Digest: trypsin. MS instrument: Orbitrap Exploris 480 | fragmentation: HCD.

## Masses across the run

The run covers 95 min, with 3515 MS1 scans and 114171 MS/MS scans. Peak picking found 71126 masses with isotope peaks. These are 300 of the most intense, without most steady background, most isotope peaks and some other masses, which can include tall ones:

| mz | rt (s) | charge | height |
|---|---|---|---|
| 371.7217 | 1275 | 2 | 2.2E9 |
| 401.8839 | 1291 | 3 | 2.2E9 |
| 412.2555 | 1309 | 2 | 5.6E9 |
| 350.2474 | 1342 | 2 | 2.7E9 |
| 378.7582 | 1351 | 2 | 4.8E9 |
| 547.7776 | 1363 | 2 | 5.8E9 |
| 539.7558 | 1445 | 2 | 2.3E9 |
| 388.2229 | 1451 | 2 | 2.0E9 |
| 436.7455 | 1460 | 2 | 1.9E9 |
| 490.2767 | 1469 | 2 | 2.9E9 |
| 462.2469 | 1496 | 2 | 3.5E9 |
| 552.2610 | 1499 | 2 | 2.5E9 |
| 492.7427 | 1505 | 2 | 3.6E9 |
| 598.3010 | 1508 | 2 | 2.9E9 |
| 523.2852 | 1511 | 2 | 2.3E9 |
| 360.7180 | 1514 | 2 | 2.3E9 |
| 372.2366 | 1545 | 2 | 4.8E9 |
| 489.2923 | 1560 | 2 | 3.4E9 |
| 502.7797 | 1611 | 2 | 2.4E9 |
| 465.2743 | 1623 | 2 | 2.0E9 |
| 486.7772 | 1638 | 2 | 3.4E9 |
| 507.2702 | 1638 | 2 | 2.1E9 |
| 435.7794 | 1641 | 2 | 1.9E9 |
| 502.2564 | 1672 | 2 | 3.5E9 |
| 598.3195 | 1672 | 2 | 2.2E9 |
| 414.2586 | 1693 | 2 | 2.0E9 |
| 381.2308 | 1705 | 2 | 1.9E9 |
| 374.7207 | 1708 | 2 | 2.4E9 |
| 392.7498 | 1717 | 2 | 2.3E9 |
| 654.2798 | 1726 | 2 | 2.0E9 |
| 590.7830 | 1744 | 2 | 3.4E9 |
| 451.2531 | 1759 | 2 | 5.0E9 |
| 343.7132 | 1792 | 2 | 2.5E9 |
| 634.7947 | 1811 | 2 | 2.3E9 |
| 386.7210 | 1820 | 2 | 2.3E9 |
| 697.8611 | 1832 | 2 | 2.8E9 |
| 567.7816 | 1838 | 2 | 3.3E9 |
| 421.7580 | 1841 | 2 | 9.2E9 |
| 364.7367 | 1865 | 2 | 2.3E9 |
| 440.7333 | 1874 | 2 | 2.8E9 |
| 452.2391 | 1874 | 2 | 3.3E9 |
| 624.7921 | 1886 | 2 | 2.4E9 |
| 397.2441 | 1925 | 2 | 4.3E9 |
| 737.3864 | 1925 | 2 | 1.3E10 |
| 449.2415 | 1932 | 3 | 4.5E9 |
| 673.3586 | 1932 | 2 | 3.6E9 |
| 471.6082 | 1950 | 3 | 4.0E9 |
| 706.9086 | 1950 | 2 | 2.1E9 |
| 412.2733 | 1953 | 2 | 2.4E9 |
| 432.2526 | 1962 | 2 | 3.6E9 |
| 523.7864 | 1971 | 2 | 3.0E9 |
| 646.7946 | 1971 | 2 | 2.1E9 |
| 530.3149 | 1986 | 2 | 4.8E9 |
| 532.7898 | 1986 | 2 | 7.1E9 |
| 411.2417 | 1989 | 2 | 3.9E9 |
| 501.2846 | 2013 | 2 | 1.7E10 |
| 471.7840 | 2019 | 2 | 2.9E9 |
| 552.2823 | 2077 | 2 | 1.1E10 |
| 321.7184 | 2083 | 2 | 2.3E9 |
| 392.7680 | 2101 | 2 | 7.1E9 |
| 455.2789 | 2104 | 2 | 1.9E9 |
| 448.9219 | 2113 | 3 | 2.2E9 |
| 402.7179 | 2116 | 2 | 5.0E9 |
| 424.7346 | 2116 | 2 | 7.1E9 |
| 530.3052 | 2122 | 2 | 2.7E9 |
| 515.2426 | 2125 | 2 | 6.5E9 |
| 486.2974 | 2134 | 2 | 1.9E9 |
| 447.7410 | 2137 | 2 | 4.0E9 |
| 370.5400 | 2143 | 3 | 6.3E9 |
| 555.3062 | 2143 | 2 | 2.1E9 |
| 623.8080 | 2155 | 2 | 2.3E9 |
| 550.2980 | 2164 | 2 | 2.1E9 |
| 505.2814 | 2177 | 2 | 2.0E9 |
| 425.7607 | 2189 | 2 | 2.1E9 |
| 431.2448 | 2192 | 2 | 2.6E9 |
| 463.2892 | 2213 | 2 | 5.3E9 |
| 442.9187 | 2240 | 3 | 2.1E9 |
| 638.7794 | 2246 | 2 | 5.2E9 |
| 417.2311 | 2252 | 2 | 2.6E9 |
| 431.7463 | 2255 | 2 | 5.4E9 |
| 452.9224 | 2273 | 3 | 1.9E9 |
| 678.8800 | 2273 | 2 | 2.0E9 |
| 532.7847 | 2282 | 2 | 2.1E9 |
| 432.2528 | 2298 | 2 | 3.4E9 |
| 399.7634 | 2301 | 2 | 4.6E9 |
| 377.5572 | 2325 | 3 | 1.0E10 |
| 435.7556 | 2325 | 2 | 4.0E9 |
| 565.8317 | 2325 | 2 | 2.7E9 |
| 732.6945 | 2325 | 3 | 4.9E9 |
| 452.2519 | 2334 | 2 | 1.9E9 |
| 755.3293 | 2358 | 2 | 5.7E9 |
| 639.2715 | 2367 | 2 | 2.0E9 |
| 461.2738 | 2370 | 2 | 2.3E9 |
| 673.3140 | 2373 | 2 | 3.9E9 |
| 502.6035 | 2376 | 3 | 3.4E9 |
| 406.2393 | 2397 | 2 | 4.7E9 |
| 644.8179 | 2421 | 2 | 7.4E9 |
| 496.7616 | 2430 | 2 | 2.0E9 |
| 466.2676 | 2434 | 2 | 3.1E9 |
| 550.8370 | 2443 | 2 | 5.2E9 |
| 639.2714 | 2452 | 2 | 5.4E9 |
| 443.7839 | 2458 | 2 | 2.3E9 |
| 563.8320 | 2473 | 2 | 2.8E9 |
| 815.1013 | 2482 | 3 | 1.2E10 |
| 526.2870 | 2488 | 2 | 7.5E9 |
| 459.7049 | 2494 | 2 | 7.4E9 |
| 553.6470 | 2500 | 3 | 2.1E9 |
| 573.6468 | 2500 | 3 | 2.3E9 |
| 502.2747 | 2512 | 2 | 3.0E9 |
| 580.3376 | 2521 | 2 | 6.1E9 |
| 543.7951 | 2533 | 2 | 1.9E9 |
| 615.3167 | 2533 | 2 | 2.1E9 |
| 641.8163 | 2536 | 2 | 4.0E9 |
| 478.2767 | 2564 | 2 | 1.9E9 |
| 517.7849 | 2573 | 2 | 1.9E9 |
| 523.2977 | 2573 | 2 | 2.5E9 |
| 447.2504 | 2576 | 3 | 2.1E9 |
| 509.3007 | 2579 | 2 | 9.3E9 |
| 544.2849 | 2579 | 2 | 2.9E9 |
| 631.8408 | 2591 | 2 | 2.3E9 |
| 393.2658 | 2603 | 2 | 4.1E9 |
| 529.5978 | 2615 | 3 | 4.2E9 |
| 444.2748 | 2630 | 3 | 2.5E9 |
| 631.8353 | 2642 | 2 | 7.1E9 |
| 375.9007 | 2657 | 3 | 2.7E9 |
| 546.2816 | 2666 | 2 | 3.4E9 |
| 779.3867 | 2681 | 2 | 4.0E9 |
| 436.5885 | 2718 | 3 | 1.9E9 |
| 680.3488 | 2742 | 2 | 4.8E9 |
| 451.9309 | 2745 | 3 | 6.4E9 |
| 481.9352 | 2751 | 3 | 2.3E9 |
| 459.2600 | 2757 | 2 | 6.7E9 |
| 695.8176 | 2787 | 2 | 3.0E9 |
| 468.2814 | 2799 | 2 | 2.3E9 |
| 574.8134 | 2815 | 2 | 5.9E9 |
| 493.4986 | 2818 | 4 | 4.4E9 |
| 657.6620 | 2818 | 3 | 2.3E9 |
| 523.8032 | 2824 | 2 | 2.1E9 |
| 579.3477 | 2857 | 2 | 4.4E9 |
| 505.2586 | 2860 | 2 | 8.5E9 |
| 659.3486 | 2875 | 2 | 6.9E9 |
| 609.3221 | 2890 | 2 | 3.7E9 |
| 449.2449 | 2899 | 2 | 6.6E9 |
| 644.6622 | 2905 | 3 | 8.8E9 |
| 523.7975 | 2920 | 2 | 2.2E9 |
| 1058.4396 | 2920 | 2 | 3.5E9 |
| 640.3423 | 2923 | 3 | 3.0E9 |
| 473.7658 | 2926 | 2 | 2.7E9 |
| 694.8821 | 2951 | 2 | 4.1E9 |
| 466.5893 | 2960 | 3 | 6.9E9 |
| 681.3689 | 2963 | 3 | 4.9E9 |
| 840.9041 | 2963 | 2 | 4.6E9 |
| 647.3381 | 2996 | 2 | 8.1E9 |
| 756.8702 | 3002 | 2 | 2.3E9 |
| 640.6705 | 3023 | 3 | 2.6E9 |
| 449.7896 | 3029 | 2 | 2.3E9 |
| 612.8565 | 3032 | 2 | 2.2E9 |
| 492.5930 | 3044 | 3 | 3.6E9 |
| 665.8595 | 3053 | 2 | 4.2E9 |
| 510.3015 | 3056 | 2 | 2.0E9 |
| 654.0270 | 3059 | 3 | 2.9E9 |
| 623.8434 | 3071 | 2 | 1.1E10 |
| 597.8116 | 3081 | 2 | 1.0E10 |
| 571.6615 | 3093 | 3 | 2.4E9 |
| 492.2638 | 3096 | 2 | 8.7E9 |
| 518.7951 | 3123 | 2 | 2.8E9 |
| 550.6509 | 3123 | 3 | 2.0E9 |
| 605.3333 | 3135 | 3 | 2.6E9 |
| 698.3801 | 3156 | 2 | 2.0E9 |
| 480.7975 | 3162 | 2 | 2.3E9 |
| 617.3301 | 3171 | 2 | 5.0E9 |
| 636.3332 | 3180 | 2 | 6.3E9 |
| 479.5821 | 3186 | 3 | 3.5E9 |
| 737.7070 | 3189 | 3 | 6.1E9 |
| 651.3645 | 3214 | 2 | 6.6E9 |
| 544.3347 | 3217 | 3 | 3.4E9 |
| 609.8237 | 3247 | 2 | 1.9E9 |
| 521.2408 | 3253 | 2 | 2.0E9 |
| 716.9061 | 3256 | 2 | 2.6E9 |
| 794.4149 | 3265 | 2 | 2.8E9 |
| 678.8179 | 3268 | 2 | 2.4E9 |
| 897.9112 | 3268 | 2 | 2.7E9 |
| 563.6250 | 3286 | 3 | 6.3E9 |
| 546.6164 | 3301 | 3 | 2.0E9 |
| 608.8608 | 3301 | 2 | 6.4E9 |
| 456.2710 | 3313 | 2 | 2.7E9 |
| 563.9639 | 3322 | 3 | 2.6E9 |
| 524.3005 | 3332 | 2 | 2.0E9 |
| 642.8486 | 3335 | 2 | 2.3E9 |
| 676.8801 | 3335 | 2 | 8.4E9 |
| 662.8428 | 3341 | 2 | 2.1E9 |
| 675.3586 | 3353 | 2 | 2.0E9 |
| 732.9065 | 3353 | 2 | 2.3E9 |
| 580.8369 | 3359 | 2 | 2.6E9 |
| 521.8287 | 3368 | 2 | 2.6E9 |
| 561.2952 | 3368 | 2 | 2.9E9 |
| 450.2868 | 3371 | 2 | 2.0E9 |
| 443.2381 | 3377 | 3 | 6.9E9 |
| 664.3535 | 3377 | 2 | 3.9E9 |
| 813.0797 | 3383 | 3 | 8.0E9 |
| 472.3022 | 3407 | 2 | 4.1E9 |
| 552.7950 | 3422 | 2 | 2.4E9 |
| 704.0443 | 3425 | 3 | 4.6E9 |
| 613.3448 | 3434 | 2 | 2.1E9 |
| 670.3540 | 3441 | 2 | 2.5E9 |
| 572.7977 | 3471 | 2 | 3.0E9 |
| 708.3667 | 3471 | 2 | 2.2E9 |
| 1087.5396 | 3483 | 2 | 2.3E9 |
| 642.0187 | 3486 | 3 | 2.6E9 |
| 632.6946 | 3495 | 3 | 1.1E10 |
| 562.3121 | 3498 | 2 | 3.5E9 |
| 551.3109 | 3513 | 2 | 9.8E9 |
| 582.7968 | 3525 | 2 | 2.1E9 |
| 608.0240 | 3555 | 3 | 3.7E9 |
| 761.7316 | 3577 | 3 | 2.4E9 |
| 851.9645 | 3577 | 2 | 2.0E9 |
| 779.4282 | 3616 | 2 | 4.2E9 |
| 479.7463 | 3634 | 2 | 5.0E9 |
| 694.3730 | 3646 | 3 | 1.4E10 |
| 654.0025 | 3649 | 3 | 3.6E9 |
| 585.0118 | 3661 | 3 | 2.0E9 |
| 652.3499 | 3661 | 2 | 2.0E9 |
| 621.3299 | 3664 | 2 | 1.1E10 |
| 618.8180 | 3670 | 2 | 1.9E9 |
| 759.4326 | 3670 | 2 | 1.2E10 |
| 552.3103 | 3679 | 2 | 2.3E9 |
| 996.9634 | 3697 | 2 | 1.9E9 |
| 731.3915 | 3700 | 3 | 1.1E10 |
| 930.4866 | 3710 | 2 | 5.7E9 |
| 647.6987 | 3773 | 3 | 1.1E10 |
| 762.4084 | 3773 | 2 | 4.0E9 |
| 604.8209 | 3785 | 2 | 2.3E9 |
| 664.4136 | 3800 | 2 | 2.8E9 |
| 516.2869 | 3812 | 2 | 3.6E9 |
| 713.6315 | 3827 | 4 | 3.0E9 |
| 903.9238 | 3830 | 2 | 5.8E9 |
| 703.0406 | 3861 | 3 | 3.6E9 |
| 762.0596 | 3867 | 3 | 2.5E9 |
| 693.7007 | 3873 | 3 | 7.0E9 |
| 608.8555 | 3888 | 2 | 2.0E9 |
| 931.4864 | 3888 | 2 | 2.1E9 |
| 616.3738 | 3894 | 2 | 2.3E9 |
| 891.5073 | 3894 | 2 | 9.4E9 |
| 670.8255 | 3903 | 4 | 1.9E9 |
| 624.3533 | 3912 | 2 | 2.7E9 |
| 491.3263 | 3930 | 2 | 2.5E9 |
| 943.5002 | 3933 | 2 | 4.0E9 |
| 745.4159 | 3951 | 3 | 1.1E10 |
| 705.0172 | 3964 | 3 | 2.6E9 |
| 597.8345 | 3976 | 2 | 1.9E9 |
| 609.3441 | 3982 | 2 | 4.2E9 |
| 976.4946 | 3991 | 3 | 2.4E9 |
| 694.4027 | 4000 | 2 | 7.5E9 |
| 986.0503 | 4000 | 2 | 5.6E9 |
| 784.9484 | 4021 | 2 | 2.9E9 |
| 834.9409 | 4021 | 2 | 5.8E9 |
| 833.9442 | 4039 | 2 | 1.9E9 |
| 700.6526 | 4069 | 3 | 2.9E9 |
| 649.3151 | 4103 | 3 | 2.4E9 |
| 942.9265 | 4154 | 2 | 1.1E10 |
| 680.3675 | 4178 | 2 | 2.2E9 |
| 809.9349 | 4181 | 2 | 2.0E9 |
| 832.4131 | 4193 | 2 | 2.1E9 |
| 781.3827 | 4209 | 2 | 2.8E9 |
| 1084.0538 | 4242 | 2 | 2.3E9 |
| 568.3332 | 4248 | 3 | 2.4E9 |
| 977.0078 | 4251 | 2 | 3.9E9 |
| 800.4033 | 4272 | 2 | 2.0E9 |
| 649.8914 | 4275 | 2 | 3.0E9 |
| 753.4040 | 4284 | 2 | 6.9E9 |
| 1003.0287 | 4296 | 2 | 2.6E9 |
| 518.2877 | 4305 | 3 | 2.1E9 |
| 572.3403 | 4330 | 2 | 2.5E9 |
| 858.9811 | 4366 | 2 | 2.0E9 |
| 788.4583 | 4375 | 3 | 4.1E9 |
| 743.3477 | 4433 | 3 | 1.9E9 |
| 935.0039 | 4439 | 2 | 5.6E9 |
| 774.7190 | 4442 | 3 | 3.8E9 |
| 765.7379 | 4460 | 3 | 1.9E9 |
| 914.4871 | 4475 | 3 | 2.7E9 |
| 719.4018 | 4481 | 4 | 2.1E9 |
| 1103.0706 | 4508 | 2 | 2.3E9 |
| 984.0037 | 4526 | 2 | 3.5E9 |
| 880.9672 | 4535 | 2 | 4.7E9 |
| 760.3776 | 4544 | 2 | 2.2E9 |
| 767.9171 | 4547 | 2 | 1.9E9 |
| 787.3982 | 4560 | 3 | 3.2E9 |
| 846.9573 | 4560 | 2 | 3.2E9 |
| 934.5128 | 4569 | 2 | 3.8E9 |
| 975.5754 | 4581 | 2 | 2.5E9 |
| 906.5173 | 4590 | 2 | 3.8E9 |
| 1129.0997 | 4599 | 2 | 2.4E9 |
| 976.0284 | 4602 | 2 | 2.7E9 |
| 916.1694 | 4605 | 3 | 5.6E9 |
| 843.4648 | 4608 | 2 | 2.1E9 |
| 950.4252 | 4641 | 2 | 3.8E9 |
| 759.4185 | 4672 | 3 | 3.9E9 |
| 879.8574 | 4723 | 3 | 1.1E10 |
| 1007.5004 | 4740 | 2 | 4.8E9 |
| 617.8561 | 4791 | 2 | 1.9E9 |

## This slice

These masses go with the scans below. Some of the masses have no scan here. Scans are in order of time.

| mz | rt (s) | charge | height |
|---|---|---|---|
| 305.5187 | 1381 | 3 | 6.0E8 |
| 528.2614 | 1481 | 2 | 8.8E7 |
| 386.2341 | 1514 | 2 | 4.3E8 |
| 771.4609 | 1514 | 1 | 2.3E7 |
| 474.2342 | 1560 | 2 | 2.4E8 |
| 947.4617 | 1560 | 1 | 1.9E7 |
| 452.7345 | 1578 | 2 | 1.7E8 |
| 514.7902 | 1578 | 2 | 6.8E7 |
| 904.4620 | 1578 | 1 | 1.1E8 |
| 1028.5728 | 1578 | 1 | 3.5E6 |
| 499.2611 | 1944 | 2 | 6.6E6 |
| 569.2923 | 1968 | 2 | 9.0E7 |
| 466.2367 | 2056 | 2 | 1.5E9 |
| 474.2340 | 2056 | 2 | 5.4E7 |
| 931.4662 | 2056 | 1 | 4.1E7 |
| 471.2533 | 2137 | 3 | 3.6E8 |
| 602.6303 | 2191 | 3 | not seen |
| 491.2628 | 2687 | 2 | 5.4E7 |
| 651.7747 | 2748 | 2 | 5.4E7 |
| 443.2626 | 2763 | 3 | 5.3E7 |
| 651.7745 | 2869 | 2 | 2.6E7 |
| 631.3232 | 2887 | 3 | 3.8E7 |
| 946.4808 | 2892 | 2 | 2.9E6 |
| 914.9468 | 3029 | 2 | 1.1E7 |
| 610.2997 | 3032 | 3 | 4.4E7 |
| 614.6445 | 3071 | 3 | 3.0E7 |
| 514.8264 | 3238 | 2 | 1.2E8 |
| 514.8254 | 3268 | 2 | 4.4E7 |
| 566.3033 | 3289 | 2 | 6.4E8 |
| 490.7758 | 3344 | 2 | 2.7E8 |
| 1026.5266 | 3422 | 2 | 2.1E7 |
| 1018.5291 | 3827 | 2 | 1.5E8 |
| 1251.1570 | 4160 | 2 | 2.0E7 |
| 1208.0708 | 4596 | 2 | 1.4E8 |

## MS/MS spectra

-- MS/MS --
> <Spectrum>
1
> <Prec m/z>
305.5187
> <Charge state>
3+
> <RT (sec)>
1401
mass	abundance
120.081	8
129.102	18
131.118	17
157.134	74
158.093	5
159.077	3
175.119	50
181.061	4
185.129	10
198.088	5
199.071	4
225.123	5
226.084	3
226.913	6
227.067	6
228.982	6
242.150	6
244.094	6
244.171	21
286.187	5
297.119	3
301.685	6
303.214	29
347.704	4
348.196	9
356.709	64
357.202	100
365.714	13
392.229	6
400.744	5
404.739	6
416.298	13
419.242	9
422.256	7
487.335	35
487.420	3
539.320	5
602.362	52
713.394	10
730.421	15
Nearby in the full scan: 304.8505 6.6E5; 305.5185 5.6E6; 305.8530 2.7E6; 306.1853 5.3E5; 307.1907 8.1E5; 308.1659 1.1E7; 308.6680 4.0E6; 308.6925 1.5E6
Peak annotations: no ion series assigned
Peptide matches: none found

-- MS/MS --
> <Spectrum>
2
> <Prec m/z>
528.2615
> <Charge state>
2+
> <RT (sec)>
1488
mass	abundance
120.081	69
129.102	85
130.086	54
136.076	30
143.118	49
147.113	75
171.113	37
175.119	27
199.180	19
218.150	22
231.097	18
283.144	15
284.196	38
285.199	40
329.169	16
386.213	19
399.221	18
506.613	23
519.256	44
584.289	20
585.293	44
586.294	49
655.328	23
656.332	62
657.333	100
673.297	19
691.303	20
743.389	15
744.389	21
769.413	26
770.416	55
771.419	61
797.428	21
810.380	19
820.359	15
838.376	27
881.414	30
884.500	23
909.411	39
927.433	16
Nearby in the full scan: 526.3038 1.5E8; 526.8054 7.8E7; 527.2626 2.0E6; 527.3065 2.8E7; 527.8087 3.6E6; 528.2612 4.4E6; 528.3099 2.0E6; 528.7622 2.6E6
Peak annotations: y_1 = 147.11, y_2 = 218.15, y_6 = 797.43, y_6++ = 399.22, b_5 = 691.30, b_6 = 838.38, b_7 = 909.41, y_1-H2O = 129.10, y_1-NH3 = 130.09, b_5-H2O = 673.30, b_6-H2O = 820.36, a_2 = 231.10, a_6 = 810.38, a_7 = 881.41, precursor-H2O++ = 519.26, imm F = 120.08
Peptide matches:
1) EEFREFAK | very strong, 99%

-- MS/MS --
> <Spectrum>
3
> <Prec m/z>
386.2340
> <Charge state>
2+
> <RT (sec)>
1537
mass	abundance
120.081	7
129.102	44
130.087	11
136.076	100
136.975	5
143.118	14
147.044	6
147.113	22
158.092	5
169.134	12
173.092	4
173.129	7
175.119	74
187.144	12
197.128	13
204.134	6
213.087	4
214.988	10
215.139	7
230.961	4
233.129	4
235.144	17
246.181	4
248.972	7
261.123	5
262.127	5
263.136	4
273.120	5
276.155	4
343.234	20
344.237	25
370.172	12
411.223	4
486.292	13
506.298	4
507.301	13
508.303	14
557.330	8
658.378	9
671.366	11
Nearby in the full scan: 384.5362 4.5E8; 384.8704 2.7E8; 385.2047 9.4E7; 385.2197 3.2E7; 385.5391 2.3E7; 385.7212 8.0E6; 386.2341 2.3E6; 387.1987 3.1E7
Peak annotations: y_1 = 147.11, y_2 = 276.16, y_4 = 486.29, y_5 = 557.33, y_6 = 658.38, b_2 = 215.14, y_1-H2O = 129.10, y_1-NH3 = 130.09, b_2-H2O = 197.13, a_2 = 187.14
Peptide matches:
1) LTAPLEK | strong, 90%

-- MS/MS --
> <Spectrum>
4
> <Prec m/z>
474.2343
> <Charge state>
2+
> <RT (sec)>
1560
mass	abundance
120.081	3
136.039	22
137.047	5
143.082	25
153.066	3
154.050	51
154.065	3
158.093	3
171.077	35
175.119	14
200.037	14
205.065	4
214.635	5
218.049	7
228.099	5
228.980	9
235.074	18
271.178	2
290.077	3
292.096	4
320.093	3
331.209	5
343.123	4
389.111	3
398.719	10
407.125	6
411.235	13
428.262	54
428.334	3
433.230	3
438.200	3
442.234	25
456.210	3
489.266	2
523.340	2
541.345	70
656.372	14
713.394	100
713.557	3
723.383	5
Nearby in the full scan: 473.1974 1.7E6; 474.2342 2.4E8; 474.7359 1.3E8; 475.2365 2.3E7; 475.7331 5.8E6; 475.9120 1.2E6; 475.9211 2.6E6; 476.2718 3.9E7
Peak annotations: y_1 = 175.12, y_3 = 331.21, y_4 = 428.26, y_4++ = 214.64, y_5 = 541.35, y_5++ = 271.18, y_6 = 656.37, y_7 = 713.39, b_2 = 235.07, b_3 = 292.10, b_4 = 407.13, y_1-NH3 = 158.09, y_4-NH3 = 411.24, b_2-CH4SO = 171.08, b_3-CH4SO = 228.10, b_4-CH4SO = 343.12, b_4-H2O = 389.11, b_5-CH4SO = 456.21, precursor-CH4SO++ = 442.23, int. M[Oxidation]G = 205.07, int. M[Oxidation]GD = 320.09
Peptide matches:
1) SM[Oxidation]GDLPGVR | very strong, 99%

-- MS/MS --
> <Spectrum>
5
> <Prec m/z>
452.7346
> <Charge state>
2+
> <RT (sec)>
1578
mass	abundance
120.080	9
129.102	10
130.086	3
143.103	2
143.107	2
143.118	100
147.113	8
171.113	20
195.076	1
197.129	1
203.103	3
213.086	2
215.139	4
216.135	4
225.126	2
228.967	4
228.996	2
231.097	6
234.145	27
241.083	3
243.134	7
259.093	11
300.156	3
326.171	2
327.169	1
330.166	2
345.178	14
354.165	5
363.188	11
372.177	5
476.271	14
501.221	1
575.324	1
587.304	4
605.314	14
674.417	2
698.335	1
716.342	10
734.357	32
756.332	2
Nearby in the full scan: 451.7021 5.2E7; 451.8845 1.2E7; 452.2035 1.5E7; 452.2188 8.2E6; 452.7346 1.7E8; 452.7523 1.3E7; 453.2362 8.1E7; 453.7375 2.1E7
Peak annotations: y_1 = 147.11, y_2 = 234.15, y_3 = 363.19, y_4 = 476.27, y_5 = 605.31, y_6 = 734.36, b_2 = 171.11, b_3 = 300.16, y_1-H2O = 129.10, y_1-NH3 = 130.09, y_2-H2O = 216.14, y_3-H2O = 345.18, y_5-H2O = 587.30, y_6-H2O = 716.34, a_2 = 143.12, int. LE-CO = 215.14, int. EE-CO = 231.10, int. EE-H2O = 241.08, int. LE = 243.13, int. EE = 259.09, int. IES = 330.17, int. LEE-H2O = 354.17, int. LEE = 372.18, int. EEIE = 501.22
Peptide matches:
1) GLEEIESK | very strong, 99%

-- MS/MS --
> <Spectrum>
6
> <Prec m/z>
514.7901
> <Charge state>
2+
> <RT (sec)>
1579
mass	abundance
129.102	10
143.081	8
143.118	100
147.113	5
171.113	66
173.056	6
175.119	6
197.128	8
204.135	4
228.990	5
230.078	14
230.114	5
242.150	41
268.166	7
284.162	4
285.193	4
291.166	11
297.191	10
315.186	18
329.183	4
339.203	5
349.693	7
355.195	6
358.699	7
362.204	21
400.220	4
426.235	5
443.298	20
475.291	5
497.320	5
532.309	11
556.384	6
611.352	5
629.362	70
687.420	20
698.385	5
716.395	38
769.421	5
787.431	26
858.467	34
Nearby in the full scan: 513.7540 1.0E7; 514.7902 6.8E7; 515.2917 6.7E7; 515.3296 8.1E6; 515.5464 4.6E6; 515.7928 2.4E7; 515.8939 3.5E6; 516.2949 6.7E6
Peak annotations: y_1 = 147.11, y_2 = 204.14, y_3 = 291.17, y_4 = 362.20, y_5 = 475.29, y_6 = 532.31, y_7 = 629.36, y_7++ = 315.19, y_8 = 716.40, y_8++ = 358.70, y_9 = 787.43, y_10 = 858.47, b_2 = 171.11, b_3 = 242.15, b_5 = 400.22, y_1-H2O = 129.10, y_7-H2O = 611.35, y_8-H2O = 698.39, y_8-H2O++ = 349.69, y_9-H2O = 769.42, a_2 = 143.12, int. AA = 143.08, int. AAS = 230.11, int. PGI = 268.17, int. GIAS = 329.18, int. PGIA = 339.20, int. PGIAS = 426.24
Peptide matches:
1) GLAASPGIASGK | very strong, 99%

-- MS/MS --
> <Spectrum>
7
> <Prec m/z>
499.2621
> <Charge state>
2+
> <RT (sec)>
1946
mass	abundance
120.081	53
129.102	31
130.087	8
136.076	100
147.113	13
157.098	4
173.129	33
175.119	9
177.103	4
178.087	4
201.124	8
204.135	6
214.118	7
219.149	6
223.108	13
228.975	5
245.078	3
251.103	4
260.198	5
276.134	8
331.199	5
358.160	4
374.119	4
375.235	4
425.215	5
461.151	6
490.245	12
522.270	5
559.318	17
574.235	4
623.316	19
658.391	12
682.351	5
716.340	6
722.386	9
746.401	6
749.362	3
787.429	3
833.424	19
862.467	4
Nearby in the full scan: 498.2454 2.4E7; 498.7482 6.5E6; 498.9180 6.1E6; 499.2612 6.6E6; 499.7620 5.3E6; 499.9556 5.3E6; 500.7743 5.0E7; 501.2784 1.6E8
Peak annotations: y_1 = 175.12, y_3 = 375.24, y_4 = 522.27, y_5 = 623.32, y_6 = 722.39, b_3 = 276.13, y_5-CH4SO = 559.32, y_6-CH4SO = 658.39, imm F = 120.08
Peptide matches:
1) AGFVTM[Oxidation]SLR | very strong, 99%

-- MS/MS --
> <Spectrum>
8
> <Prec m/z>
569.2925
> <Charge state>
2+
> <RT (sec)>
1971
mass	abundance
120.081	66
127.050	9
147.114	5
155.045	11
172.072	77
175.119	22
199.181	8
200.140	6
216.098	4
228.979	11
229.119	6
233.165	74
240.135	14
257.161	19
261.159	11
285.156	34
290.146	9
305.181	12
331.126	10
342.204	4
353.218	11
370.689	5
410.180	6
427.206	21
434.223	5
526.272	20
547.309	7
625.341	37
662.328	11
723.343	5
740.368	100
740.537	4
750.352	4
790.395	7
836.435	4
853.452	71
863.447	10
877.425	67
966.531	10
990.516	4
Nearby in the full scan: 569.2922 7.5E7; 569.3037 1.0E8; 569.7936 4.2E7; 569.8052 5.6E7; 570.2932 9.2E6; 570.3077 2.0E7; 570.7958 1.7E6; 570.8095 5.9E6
Peak annotations: y_1 = 147.11, y_3 = 305.18, y_4 = 434.22, y_5 = 547.31, y_6 = 662.33, y_7 = 790.40, y_8 = 877.43, y_9 = 990.52, b_2 = 261.16, y_2-H2O = 200.14, a_2 = 233.17, int. SQD = 331.13, imm F = 120.08
Peptide matches:
1) FLSQDLESAK | very strong, 99%

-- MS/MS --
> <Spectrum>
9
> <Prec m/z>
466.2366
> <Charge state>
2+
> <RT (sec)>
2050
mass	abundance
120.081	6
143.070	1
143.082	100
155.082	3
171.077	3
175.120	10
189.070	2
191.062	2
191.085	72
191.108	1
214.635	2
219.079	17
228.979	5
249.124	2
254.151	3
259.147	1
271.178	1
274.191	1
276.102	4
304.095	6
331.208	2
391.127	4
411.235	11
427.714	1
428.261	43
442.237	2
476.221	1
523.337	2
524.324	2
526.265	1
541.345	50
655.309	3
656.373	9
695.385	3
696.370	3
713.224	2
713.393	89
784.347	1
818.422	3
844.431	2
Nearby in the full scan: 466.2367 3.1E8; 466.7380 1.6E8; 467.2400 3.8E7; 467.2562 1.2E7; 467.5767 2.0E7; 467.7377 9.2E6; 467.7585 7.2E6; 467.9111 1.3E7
Compared with scan 4, the neutral mass is about 16.00 Da lighter. The peaks in common include that scan's y_1, y_3, y_4, y_4++, y_5, y_5++, y_6 and y_7. Moved by the same mass: that scan's b_2 to 219.08, b_3 to 276.10, b_4 to 391.13.
Peak annotations: y_1 = 175.12, y_2 = 274.19, y_3 = 331.21, y_4 = 428.26, y_4++ = 214.64, y_5 = 541.35, y_5++ = 271.18, y_6 = 656.37, y_7 = 713.39, y_8 = 844.43, b_2 = 219.08, b_3 = 276.10, b_4 = 391.13, y_4-NH3 = 411.24, y_5-NH3 = 524.32, y_7-H2O = 695.39, y_7-NH3 = 696.37, a_2 = 191.09, int. PG = 155.08, int. MG = 189.07, int. PGV = 254.15, int. MGD = 304.10
Peptide matches:
1) SMGDLPGVR | very strong, 99%

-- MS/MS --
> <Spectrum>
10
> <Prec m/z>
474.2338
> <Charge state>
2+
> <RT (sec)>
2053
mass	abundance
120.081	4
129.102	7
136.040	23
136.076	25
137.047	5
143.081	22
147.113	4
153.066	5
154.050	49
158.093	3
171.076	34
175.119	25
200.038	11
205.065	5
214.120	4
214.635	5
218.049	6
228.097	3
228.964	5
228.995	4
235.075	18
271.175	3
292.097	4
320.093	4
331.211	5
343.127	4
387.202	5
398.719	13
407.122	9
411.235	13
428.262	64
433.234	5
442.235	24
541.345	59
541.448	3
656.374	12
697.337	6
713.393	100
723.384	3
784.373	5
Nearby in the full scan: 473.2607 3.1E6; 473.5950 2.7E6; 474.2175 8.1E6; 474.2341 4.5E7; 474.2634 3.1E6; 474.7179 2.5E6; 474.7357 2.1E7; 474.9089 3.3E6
The same precursor as scan 4, but 8 min later. Recurring here: scan 4's y_1, y_3, y_4, y_4++, y_5, y_5++, y_6 and y_7.
Peak annotations: y_1 = 175.12, y_3 = 331.21, y_4 = 428.26, y_4++ = 214.64, y_5 = 541.35, y_5++ = 271.18, y_6 = 656.37, y_7 = 713.39, b_2 = 235.08, b_3 = 292.10, b_4 = 407.12, y_1-NH3 = 158.09, y_4-NH3 = 411.24, b_2-CH4SO = 171.08, b_3-CH4SO = 228.10, b_4-CH4SO = 343.13, precursor-CH4SO++ = 442.24, int. M[Oxidation]G = 205.07, int. M[Oxidation]GD = 320.09
Peptide matches:
1) SM[Oxidation]GDLPGVR | very strong, 99%

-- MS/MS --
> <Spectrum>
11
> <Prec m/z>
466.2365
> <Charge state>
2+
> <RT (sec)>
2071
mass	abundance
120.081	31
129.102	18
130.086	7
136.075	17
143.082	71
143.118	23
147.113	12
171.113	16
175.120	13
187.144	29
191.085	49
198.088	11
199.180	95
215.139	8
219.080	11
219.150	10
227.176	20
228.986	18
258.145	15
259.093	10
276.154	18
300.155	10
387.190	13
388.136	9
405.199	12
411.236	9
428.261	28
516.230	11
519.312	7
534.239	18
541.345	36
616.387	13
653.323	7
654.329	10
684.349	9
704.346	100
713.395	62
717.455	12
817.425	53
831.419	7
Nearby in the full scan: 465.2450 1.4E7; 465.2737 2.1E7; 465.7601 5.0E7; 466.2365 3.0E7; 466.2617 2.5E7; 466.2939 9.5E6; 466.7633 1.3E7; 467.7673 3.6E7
Same precursor as scan 9 and at about the same time. The peaks in common include that scan's b_2, y_1, y_4, y_5 and y_7.
Peak annotations: y_1 = 175.12, y_4 = 428.26, y_5 = 541.35, y_7 = 713.40, b_2 = 219.08, y_4-NH3 = 411.24, a_2 = 191.09
Peptide matches:
1) SMGDLPGVR | very strong, 98%

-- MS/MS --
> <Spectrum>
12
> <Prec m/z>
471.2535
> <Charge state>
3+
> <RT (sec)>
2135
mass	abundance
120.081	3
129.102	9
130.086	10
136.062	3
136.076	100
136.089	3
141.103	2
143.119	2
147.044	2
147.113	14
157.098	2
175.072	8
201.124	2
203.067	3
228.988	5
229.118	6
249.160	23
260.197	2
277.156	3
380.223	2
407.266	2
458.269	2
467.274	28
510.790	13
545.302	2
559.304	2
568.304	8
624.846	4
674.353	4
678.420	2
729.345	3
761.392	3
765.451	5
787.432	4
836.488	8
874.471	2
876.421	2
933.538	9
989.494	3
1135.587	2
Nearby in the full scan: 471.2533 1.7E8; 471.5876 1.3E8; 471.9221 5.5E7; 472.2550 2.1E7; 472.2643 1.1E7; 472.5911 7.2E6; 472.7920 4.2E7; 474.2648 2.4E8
Peak annotations: no ion series assigned
Peptide matches: no peptide assigned

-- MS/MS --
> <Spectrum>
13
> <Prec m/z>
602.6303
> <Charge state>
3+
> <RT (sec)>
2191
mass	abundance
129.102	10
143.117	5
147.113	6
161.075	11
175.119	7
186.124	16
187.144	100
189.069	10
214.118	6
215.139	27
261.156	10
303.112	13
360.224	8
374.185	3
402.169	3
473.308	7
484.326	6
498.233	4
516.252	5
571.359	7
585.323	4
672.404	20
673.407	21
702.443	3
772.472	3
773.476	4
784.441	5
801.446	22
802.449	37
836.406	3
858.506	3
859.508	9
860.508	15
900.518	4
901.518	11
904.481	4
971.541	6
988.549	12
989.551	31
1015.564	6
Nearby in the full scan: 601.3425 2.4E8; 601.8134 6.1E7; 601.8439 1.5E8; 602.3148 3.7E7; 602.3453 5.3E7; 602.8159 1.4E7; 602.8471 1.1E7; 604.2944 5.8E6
Peak annotations: no ion series assigned
Peptide matches: no confident match

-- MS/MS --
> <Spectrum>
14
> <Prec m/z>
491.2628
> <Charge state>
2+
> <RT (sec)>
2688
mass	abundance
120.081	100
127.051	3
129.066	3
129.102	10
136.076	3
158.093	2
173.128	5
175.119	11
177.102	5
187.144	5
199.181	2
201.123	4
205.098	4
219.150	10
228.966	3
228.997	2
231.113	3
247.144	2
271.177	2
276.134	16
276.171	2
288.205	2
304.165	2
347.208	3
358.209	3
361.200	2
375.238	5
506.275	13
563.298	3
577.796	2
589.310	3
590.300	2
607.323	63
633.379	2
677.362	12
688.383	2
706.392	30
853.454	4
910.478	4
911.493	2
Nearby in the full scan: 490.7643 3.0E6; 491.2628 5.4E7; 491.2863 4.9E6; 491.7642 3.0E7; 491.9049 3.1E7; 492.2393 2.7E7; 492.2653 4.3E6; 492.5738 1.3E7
Relative to scan 7, this peptide measures about 16.00 Da lighter. The peaks in common include scan 7's b_3, y_1 and y_3. Shifted by that mass: that scan's y_4 to 506.28, y_5 to 607.32, y_6 to 706.39.
Peak annotations: y_1 = 175.12, y_2 = 288.21, y_3 = 375.24, y_4 = 506.28, y_5 = 607.32, y_5++ = 304.17, y_6 = 706.39, y_7 = 853.45, y_8 = 910.48, b_2 = 129.07, b_3 = 276.13, y_1-NH3 = 158.09, y_2-NH3 = 271.18, y_3-NH3 = 358.21, y_5-H2O = 589.31, y_5-NH3 = 590.30, y_6-H2O = 688.38, int. VT-CO = 173.13, int. GF-CO = 177.10, int. VT = 201.12, int. GF = 205.10, int. FV-CO = 219.15, int. FV = 247.14, imm F = 120.08
Peptide matches:
1) AGFVTMSLR | very strong, 99%

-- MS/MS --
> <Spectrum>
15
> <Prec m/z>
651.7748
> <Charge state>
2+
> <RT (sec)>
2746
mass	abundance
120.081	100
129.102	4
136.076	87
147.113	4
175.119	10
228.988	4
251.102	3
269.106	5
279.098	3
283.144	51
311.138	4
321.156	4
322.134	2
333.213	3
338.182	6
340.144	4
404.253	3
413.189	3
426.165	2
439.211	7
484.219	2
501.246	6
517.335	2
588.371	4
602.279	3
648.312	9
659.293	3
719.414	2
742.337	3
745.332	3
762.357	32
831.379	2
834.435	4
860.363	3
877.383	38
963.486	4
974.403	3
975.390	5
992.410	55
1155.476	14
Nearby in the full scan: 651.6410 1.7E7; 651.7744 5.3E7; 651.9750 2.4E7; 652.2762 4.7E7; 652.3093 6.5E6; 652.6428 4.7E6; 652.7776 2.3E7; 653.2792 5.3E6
Peak annotations: y_1 = 175.12, y_2 = 338.18, y_3 = 501.25, y_4 = 648.31, y_5 = 762.36, y_6 = 877.38, y_7 = 992.41, y_8 = 1155.48, b_2 = 311.14, b_3 = 426.17, y_2-NH3 = 321.16, y_3-NH3 = 484.22, y_5-NH3 = 745.33, y_6-NH3 = 860.36, y_7-H2O = 974.40, y_7-NH3 = 975.39, a_2 = 283.14, int. YD-CO = 251.10, int. YD = 279.10, imm F = 120.08, imm Y = 136.08
Peptide matches:
1) FYDN[Deamidated]NFYYR | very strong, 99%

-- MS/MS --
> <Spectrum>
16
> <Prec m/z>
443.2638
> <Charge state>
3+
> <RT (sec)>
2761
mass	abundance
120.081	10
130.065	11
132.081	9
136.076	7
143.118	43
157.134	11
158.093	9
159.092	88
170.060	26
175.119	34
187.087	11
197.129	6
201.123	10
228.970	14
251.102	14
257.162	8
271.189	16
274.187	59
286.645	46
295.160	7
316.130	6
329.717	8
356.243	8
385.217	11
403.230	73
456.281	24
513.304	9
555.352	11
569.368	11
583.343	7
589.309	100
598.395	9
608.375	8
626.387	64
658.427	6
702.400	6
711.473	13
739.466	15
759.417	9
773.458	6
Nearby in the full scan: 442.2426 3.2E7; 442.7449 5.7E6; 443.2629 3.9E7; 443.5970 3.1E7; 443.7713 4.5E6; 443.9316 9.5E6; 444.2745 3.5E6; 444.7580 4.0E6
Peak annotations: y_1 = 175.12, y_2 = 274.19, y_3 = 403.23, y_4 = 589.31, y_4++ = 295.16, y_5 = 702.40, y_6 = 759.42, b_4 = 456.28, b_5 = 569.37, b_6 = 626.39, b_7 = 739.47, y_1-NH3 = 158.09, y_2-NH3 = 257.16, y_3-H2O = 385.22, y_4-NH3++ = 286.65, b_6-H2O = 608.38, a_2 = 157.13, a_6 = 598.40, a_7 = 711.47, int. WE = 316.13, imm W = 159.09
Peptide matches:
1) ALK[Methyl]EIGLWEVR | moderate, 65%
2) ALKE[Methyl]IGLWEVR | very weak, 20%
Same sequence; the site is what is uncertain.

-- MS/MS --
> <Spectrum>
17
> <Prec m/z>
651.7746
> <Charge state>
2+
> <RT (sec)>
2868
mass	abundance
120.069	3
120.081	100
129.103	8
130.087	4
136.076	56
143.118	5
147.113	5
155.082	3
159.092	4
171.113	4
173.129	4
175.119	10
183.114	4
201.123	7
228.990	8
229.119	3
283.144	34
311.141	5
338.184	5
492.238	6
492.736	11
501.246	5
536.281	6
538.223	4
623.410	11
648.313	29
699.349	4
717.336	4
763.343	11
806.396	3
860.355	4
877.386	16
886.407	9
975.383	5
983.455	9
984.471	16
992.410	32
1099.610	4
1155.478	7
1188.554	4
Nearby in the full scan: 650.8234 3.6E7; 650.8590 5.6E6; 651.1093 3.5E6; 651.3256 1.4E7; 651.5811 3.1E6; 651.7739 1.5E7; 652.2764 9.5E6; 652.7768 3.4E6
The same precursor as scan 15, but 2 min later. A modification may sit on another residue here, which would move the fragments between the two sites. The peaks in common include that scan's b_2, y_1, y_2, y_3, y_4, y_6, y_7 and y_8.
Peak annotations: y_1 = 175.12, y_2 = 338.18, y_3 = 501.25, y_4 = 648.31, y_5 = 763.34, y_6 = 877.39, y_7 = 992.41, y_8 = 1155.48, b_2 = 311.14, y_6-NH3 = 860.36, y_7-NH3 = 975.38, a_2 = 283.14, imm F = 120.08, imm Y = 136.08
Peptide matches:
1) FYDNN[Deamidated]FYYR | very strong, 99%

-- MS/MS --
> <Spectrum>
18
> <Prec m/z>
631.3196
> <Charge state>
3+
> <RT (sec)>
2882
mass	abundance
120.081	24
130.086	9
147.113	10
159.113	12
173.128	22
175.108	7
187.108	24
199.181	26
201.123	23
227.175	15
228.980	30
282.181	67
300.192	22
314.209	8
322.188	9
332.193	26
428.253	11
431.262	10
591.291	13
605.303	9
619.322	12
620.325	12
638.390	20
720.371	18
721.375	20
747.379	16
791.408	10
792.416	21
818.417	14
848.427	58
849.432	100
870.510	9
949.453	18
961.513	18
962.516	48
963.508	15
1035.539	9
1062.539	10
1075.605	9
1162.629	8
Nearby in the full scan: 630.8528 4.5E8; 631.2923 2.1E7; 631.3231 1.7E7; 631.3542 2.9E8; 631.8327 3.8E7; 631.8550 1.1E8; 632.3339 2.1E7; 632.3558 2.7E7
Peak annotations: y_1 = 147.11, y_4 = 428.25, y_6 = 638.39, b_5 = 591.29, b_7 = 747.38, b_9 = 949.45, y_1-NH3 = 130.09, imm F = 120.08
Peptide matches:
1) RFSAEVGSDSAFPLPSPK | strong, 90%
Another precursor seems to contribute: VSLLGATGMVGQK, 2+, precursor 630.85. Ions: b_2 = 187.11, b_3 = 300.19, y_3 = 332.19, y_4 = 431.26, y_6 = 619.32, y_7 = 720.37, y_8 = 791.41, y_10 = 961.51

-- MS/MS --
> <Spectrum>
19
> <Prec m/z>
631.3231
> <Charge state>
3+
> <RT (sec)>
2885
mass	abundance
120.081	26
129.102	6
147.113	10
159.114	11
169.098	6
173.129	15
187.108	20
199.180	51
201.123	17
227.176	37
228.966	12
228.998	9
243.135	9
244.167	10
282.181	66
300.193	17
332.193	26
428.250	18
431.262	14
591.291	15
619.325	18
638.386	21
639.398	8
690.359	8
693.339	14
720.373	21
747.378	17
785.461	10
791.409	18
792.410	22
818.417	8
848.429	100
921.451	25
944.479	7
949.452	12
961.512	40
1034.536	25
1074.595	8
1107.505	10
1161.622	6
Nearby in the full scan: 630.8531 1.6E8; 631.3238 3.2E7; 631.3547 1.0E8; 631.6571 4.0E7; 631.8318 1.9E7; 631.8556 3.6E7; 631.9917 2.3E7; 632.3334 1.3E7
Same precursor as scan 18 and at about the same time. Recurring here: scan 18's b_5, b_7, b_9, y_1, y_4 and y_6.
Peak annotations: y_1 = 147.11, y_2 = 244.17, y_4 = 428.25, y_6 = 638.39, y_7 = 785.46, b_5 = 591.29, b_6 = 690.36, b_7 = 747.38, b_9 = 949.45, b_11 = 1107.51, y_1-H2O = 129.10, a_9 = 921.45, imm F = 120.08
Peptide matches:
1) RFSAEVGSDSAFPLPSPK | very strong, 99%
Another precursor seems to contribute: VSLLGATGMVGQK, 2+, precursor 630.85. Ions: b_2 = 187.11, b_3 = 300.19, y_3 = 332.19, y_4 = 431.26, y_6 = 619.33, y_7 = 720.37, y_8 = 791.41, y_9 = 848.43, y_10 = 961.51, y_11 = 1074.60

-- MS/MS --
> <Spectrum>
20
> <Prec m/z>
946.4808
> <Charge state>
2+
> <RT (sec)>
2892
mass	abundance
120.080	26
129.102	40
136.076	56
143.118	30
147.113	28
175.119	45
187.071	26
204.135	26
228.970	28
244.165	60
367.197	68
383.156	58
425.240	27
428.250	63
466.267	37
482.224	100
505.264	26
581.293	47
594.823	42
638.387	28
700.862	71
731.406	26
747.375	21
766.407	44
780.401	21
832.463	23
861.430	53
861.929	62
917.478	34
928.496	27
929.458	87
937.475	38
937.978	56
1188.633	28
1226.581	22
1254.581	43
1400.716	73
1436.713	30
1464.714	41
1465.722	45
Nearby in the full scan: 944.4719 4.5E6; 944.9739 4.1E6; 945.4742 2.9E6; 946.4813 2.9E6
The same neutral mass as scan 19, at another charge and at about the same time. Shared peaks include that scan's b_7, y_1, y_2, y_4 and y_6.
Peak annotations: y_1 = 147.11, y_2 = 244.17, y_4 = 428.25, y_6 = 638.39, b_7 = 747.38, b_12 = 1254.58, b_14 = 1464.71, y_1-H2O = 129.10, a_12 = 1226.58, a_14 = 1436.71, precursor-H2O++ = 937.48, precursor-NH3++ = 937.98, imm F = 120.08, b_14 13C = 1465.72
Peptide matches:
1) RFSAEVGSDSAFPLPSPK | strong, 90%

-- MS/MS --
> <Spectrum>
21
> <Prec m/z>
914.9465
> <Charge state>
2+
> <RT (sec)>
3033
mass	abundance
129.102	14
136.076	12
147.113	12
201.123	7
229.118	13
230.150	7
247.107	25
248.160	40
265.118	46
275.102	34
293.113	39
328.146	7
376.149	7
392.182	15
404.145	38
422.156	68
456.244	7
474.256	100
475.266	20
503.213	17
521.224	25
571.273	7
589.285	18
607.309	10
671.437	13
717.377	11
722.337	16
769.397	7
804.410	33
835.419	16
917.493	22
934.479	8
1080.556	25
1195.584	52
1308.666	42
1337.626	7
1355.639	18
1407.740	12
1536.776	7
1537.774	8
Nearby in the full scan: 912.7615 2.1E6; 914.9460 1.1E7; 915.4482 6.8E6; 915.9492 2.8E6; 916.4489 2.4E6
Peak annotations: no ion series assigned
Peptide matches: no reliable match

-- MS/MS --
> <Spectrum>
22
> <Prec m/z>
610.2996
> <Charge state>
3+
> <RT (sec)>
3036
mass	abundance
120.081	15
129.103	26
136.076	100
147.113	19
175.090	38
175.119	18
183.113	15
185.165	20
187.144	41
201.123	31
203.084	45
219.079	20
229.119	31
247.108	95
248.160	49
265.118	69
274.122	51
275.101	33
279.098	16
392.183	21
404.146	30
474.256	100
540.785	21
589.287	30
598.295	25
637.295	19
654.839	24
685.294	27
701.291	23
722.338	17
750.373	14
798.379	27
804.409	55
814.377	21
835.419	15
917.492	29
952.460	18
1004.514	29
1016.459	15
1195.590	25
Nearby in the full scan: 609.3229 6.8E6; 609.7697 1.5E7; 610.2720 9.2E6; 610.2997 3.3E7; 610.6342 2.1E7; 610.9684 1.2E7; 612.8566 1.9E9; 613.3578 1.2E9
Peak annotations: no ion series assigned
Peptide matches: no confident match

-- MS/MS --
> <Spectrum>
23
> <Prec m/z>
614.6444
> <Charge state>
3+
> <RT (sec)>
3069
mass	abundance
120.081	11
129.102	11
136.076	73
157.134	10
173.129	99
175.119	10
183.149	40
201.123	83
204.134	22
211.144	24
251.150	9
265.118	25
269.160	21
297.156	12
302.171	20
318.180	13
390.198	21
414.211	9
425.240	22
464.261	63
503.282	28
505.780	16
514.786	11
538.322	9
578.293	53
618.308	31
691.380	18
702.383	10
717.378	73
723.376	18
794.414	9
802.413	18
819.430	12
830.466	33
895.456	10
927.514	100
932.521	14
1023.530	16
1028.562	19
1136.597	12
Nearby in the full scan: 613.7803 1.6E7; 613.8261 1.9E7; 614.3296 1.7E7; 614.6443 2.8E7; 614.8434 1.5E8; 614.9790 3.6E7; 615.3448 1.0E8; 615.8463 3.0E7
Peak annotations: y_1 = 175.12, y_6 = 723.38, y_7 = 794.41, y_8 = 895.46, y_9 = 1023.53, y_10 = 1136.60, a_2 = 265.12, imm F = 120.08, imm Y = 136.08
Peptide matches:
1) YEYLHLQTASFNSLR | strong, 90%
Another precursor seems to contribute: SLTPIVDIGEGK, 2+, precursor 614.84. Ions: b_2 = 201.12, y_2 = 204.13, b_3 = 302.17, y_4 = 390.20, y_5 = 503.28, y_6 = 618.31, y_7 = 717.38, y_9 = 927.51, y_10 = 1028.56

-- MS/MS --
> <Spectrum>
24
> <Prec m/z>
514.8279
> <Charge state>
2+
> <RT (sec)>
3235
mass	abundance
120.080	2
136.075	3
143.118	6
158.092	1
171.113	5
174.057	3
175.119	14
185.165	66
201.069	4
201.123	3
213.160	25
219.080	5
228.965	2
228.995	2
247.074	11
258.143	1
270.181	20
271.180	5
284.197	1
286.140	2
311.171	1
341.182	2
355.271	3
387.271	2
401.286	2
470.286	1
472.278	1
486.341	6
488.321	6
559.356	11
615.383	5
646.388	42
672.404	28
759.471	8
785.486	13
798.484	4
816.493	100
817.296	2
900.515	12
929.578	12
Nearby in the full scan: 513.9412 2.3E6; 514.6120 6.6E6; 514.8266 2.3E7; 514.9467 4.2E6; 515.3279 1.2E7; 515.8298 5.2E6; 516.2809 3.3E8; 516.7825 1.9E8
Peak annotations: y_1 = 175.12, y_3 = 401.29, y_4 = 488.32, y_5 = 559.36, y_6 = 646.39, y_7 = 759.47, y_8 = 816.49, y_9 = 929.58, b_2 = 213.16, b_3 = 270.18, y_1-NH3 = 158.09, y_8-H2O = 798.48, a_2 = 185.17, int. LG-CO = 143.12, int. LG = 171.11, int. LS = 201.12, int. GLS = 258.14, int. LGL = 284.20
Peptide matches:
1) VLGLSASLIR | very strong, 99%

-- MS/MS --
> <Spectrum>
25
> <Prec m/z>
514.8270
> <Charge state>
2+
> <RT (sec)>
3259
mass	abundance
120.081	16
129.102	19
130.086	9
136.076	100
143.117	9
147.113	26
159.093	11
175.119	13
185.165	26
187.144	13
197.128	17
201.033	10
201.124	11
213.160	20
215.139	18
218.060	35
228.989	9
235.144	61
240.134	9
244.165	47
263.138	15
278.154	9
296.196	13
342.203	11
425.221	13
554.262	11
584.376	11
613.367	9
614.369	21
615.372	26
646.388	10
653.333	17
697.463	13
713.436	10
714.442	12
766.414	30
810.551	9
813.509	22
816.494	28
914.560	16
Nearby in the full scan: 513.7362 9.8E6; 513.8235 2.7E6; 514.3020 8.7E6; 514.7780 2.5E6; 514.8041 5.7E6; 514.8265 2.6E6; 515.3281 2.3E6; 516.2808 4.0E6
The same precursor as scan 24 and at about the same time. The peaks in common include that scan's b_2, y_1, y_6 and y_8.
Peak annotations: y_1 = 175.12, y_6 = 646.39, y_8 = 816.49, b_2 = 213.16, a_2 = 185.17
Peptide matches:
1) VLGLSASLIR | weak, 55%
2) another sequence or form | weak, 45%

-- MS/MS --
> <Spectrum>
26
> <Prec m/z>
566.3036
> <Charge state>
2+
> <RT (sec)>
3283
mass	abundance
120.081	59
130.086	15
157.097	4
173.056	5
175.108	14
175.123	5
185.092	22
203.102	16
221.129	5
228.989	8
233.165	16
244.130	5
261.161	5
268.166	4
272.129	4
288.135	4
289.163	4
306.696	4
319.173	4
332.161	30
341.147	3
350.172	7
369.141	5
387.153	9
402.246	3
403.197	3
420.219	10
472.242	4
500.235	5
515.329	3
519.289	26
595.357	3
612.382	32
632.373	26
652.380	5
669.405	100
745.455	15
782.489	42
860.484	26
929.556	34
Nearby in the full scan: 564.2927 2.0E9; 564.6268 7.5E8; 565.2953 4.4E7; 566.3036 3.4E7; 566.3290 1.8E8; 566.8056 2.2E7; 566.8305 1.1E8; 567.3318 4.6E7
Peak annotations: y_5 = 632.37, y_6 = 745.46, y_7 = 860.48, b_2 = 173.06, b_3 = 272.13, b_4 = 387.15, b_5 = 500.24, y_1-NH3 = 130.09, b_4-H2O = 369.14, a_3 = 244.13, a_5 = 472.24
Peptide matches:
1) DGVDLDTIRK | strong, 90%

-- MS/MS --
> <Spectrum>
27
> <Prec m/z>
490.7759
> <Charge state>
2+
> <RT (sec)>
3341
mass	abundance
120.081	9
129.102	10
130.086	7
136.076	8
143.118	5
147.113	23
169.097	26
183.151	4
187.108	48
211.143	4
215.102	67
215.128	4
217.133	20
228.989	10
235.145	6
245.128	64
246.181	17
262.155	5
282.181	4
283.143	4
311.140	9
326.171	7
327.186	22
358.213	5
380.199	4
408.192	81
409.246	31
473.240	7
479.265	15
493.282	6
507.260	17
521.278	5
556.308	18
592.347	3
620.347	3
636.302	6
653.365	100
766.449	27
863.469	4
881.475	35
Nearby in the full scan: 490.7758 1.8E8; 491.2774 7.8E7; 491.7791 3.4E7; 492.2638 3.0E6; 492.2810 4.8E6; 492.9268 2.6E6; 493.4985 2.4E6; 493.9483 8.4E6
Peak annotations: y_1 = 147.11, y_2 = 246.18, y_3 = 409.25, y_4 = 556.31, y_5 = 653.37, y_5++ = 327.19, y_6 = 766.45, y_7 = 881.48, b_2 = 215.10, y_1-H2O = 129.10, y_1-NH3 = 130.09, y_7-H2O = 863.47, a_2 = 187.11, int. LP-CO = 183.15, int. LP = 211.14, int. PF-CO = 217.13, int. PF = 245.13, int. FY-CO = 283.14, int. FY = 311.14, int. DLP = 326.17, int. LPF = 358.21, int. PFY = 408.19, int. DLPF = 473.24, int. PFYV = 507.26, int. LPFY = 521.28, imm F = 120.08, imm Y = 136.08
Peptide matches:
1) VDLPFYVK | very strong, 99%

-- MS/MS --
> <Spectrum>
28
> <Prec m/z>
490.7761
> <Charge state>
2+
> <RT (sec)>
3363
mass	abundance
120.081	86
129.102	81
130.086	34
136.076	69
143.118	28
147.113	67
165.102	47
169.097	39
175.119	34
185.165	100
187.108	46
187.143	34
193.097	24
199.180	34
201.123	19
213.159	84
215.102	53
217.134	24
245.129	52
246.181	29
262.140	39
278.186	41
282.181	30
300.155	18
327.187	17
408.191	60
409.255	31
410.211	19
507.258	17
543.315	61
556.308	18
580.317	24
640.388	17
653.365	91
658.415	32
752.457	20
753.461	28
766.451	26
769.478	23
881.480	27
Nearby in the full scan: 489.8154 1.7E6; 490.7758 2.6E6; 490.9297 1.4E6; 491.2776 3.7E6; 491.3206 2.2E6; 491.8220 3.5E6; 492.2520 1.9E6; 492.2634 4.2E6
The same precursor as scan 27 and at about the same time. Shared peaks include scan 27's b_2, y_1, y_2, y_4, y_5, y_5++, y_6 and y_7.
Peak annotations: y_1 = 147.11, y_2 = 246.18, y_4 = 556.31, y_5 = 653.37, y_5++ = 327.19, y_6 = 766.45, y_7 = 881.48, b_2 = 215.10, y_1-H2O = 129.10, y_1-NH3 = 130.09, a_2 = 187.11, int. PFY = 408.19, int. PFYV = 507.26, imm F = 120.08, imm Y = 136.08
Peptide matches:
1) VDLPFYVK | very strong, 99%

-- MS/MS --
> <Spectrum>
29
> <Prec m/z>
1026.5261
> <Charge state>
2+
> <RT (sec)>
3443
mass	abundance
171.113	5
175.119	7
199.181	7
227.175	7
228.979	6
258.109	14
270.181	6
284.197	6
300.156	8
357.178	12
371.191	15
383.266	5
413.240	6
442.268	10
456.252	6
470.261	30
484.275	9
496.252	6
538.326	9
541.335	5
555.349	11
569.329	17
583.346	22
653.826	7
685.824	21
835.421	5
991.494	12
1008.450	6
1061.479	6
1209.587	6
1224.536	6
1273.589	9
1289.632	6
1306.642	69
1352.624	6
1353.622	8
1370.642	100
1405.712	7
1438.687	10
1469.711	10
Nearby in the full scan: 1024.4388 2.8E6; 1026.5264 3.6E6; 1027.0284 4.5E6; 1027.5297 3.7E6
Peak annotations: y_11 = 1273.59, y_12 = 1370.64, y_12++ = 685.82, y_13 = 1469.71, b_2 = 227.18, b_3 = 284.20, b_4 = 413.24, b_5 = 484.28, b_6 = 583.35, y_11-CH4SO = 1209.59, y_12-CH4SO = 1306.64, y_12-H2O = 1352.62, y_12-NH3 = 1353.62, y_12-CH4SO++ = 653.83, y_13-CH4SO = 1405.71, a_2 = 199.18, a_6 = 555.35, int. LG = 171.11, int. GEA = 258.11, int. AVV = 270.18, int. LGE = 300.16, int. GEAV = 357.18, int. LGEA = 371.19
Peptide matches:
1) ILGEAVVPPNYSGNFM[Oxidation]TVK | strong, 90%

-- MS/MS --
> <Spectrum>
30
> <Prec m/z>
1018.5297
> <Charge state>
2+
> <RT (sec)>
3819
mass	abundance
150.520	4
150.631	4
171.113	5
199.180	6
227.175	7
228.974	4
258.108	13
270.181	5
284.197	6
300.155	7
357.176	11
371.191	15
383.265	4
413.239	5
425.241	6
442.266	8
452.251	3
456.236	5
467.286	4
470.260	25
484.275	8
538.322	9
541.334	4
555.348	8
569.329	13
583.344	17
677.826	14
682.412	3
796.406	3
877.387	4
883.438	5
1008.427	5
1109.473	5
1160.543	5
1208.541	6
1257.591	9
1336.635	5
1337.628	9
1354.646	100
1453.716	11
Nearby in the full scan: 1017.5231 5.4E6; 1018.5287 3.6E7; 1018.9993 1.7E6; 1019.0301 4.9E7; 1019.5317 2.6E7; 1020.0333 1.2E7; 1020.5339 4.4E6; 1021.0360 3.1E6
Against scan 29, this peptide measures about 15.99 Da lighter. Recurring here: that scan's b_2, b_3, b_4, b_5 and b_6. Moved by the same mass, divided by the ion's charge: scan 29's y_11 to 1257.59, y_12 to 1354.65, y_12++ to 677.83, y_13 to 1453.72.
Peak annotations: y_7 = 796.41, y_8 = 883.44, y_10 = 1160.54, y_11 = 1257.59, y_12 = 1354.65, y_12++ = 677.83, y_13 = 1453.72, b_2 = 227.18, b_3 = 284.20, b_4 = 413.24, b_5 = 484.28, b_6 = 583.34, b_7 = 682.41, y_12-H2O = 1336.64, y_12-NH3 = 1337.63, a_2 = 199.18, a_6 = 555.35, int. LG = 171.11, int. GEA = 258.11, int. AVV = 270.18, int. LGE = 300.16, int. GEAV = 357.18, int. LGEA = 371.19
Peptide matches:
1) ILGEAVVPPNYSGNFMTVK | very strong, 99%

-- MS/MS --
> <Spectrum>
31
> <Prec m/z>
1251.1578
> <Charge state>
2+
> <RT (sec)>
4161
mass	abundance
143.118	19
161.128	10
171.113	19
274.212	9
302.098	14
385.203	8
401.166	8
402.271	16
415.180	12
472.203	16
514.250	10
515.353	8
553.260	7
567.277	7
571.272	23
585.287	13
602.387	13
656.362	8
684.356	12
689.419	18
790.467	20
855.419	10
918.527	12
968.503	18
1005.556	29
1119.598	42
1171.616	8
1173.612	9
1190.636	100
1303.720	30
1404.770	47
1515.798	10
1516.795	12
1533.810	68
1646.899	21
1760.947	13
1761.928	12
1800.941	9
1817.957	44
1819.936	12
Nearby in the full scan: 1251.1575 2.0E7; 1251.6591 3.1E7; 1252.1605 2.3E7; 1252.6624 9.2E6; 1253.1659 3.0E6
Peak annotations: b_2 = 171.11, b_4 = 385.20, b_5 = 514.25, b_6 = 571.27, b_7 = 684.36, b_9 = 855.42, b_10 = 968.50, b_6-H2O = 553.26, a_2 = 143.12, a_7 = 656.36
Peptide matches:
1) AVVDEGIGNIETIANSQNSSLQLK isolated at M+1 | moderate, 80%
2) another sequence or form | very weak, 20%

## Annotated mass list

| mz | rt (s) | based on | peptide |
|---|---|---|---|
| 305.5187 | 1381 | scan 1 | unassigned |
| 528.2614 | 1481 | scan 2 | EEFREFAK |
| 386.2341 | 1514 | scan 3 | LTAPLEK |
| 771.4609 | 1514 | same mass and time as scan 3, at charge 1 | LTAPLEK |
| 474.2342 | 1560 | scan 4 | SM[Oxidation]GDLPGVR |
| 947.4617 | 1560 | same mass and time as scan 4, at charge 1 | SM[Oxidation]GDLPGVR |
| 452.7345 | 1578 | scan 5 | GLEEIESK |
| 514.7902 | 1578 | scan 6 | GLAASPGIASGK |
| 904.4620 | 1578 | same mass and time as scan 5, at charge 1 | GLEEIESK |
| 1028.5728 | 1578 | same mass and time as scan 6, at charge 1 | GLAASPGIASGK |
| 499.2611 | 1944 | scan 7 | AGFVTM[Oxidation]SLR |
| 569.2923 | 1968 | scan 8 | FLSQDLESAK |
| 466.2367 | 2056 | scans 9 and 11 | SMGDLPGVR |
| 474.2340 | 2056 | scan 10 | SM[Oxidation]GDLPGVR |
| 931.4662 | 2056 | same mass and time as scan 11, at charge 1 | SMGDLPGVR |
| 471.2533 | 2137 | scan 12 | unassigned |
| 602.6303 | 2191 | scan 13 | unassigned |
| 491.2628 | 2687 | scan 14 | AGFVTMSLR |
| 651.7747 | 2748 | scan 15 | FYDN[Deamidated]NFYYR |
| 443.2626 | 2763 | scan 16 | ALK[Methyl]EIGLWEVR (site uncertain) |
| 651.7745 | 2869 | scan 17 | FYDNN[Deamidated]FYYR |
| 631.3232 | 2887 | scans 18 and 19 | RFSAEVGSDSAFPLPSPK |
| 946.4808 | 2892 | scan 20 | RFSAEVGSDSAFPLPSPK |
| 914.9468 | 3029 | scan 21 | unassigned |
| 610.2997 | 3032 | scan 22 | unassigned |
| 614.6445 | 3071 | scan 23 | YEYLHLQTASFNSLR |
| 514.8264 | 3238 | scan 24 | VLGLSASLIR |
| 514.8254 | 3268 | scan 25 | VLGLSASLIR (uncertain) |
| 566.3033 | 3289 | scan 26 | DGVDLDTIRK |
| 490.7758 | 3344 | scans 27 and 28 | VDLPFYVK |
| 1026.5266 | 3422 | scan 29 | ILGEAVVPPNYSGNFM[Oxidation]TVK |
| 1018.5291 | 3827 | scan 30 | ILGEAVVPPNYSGNFMTVK |
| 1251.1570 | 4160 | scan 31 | AVVDEGIGNIETIANSQNSSLQLK isolated at M+1 (uncertain) |
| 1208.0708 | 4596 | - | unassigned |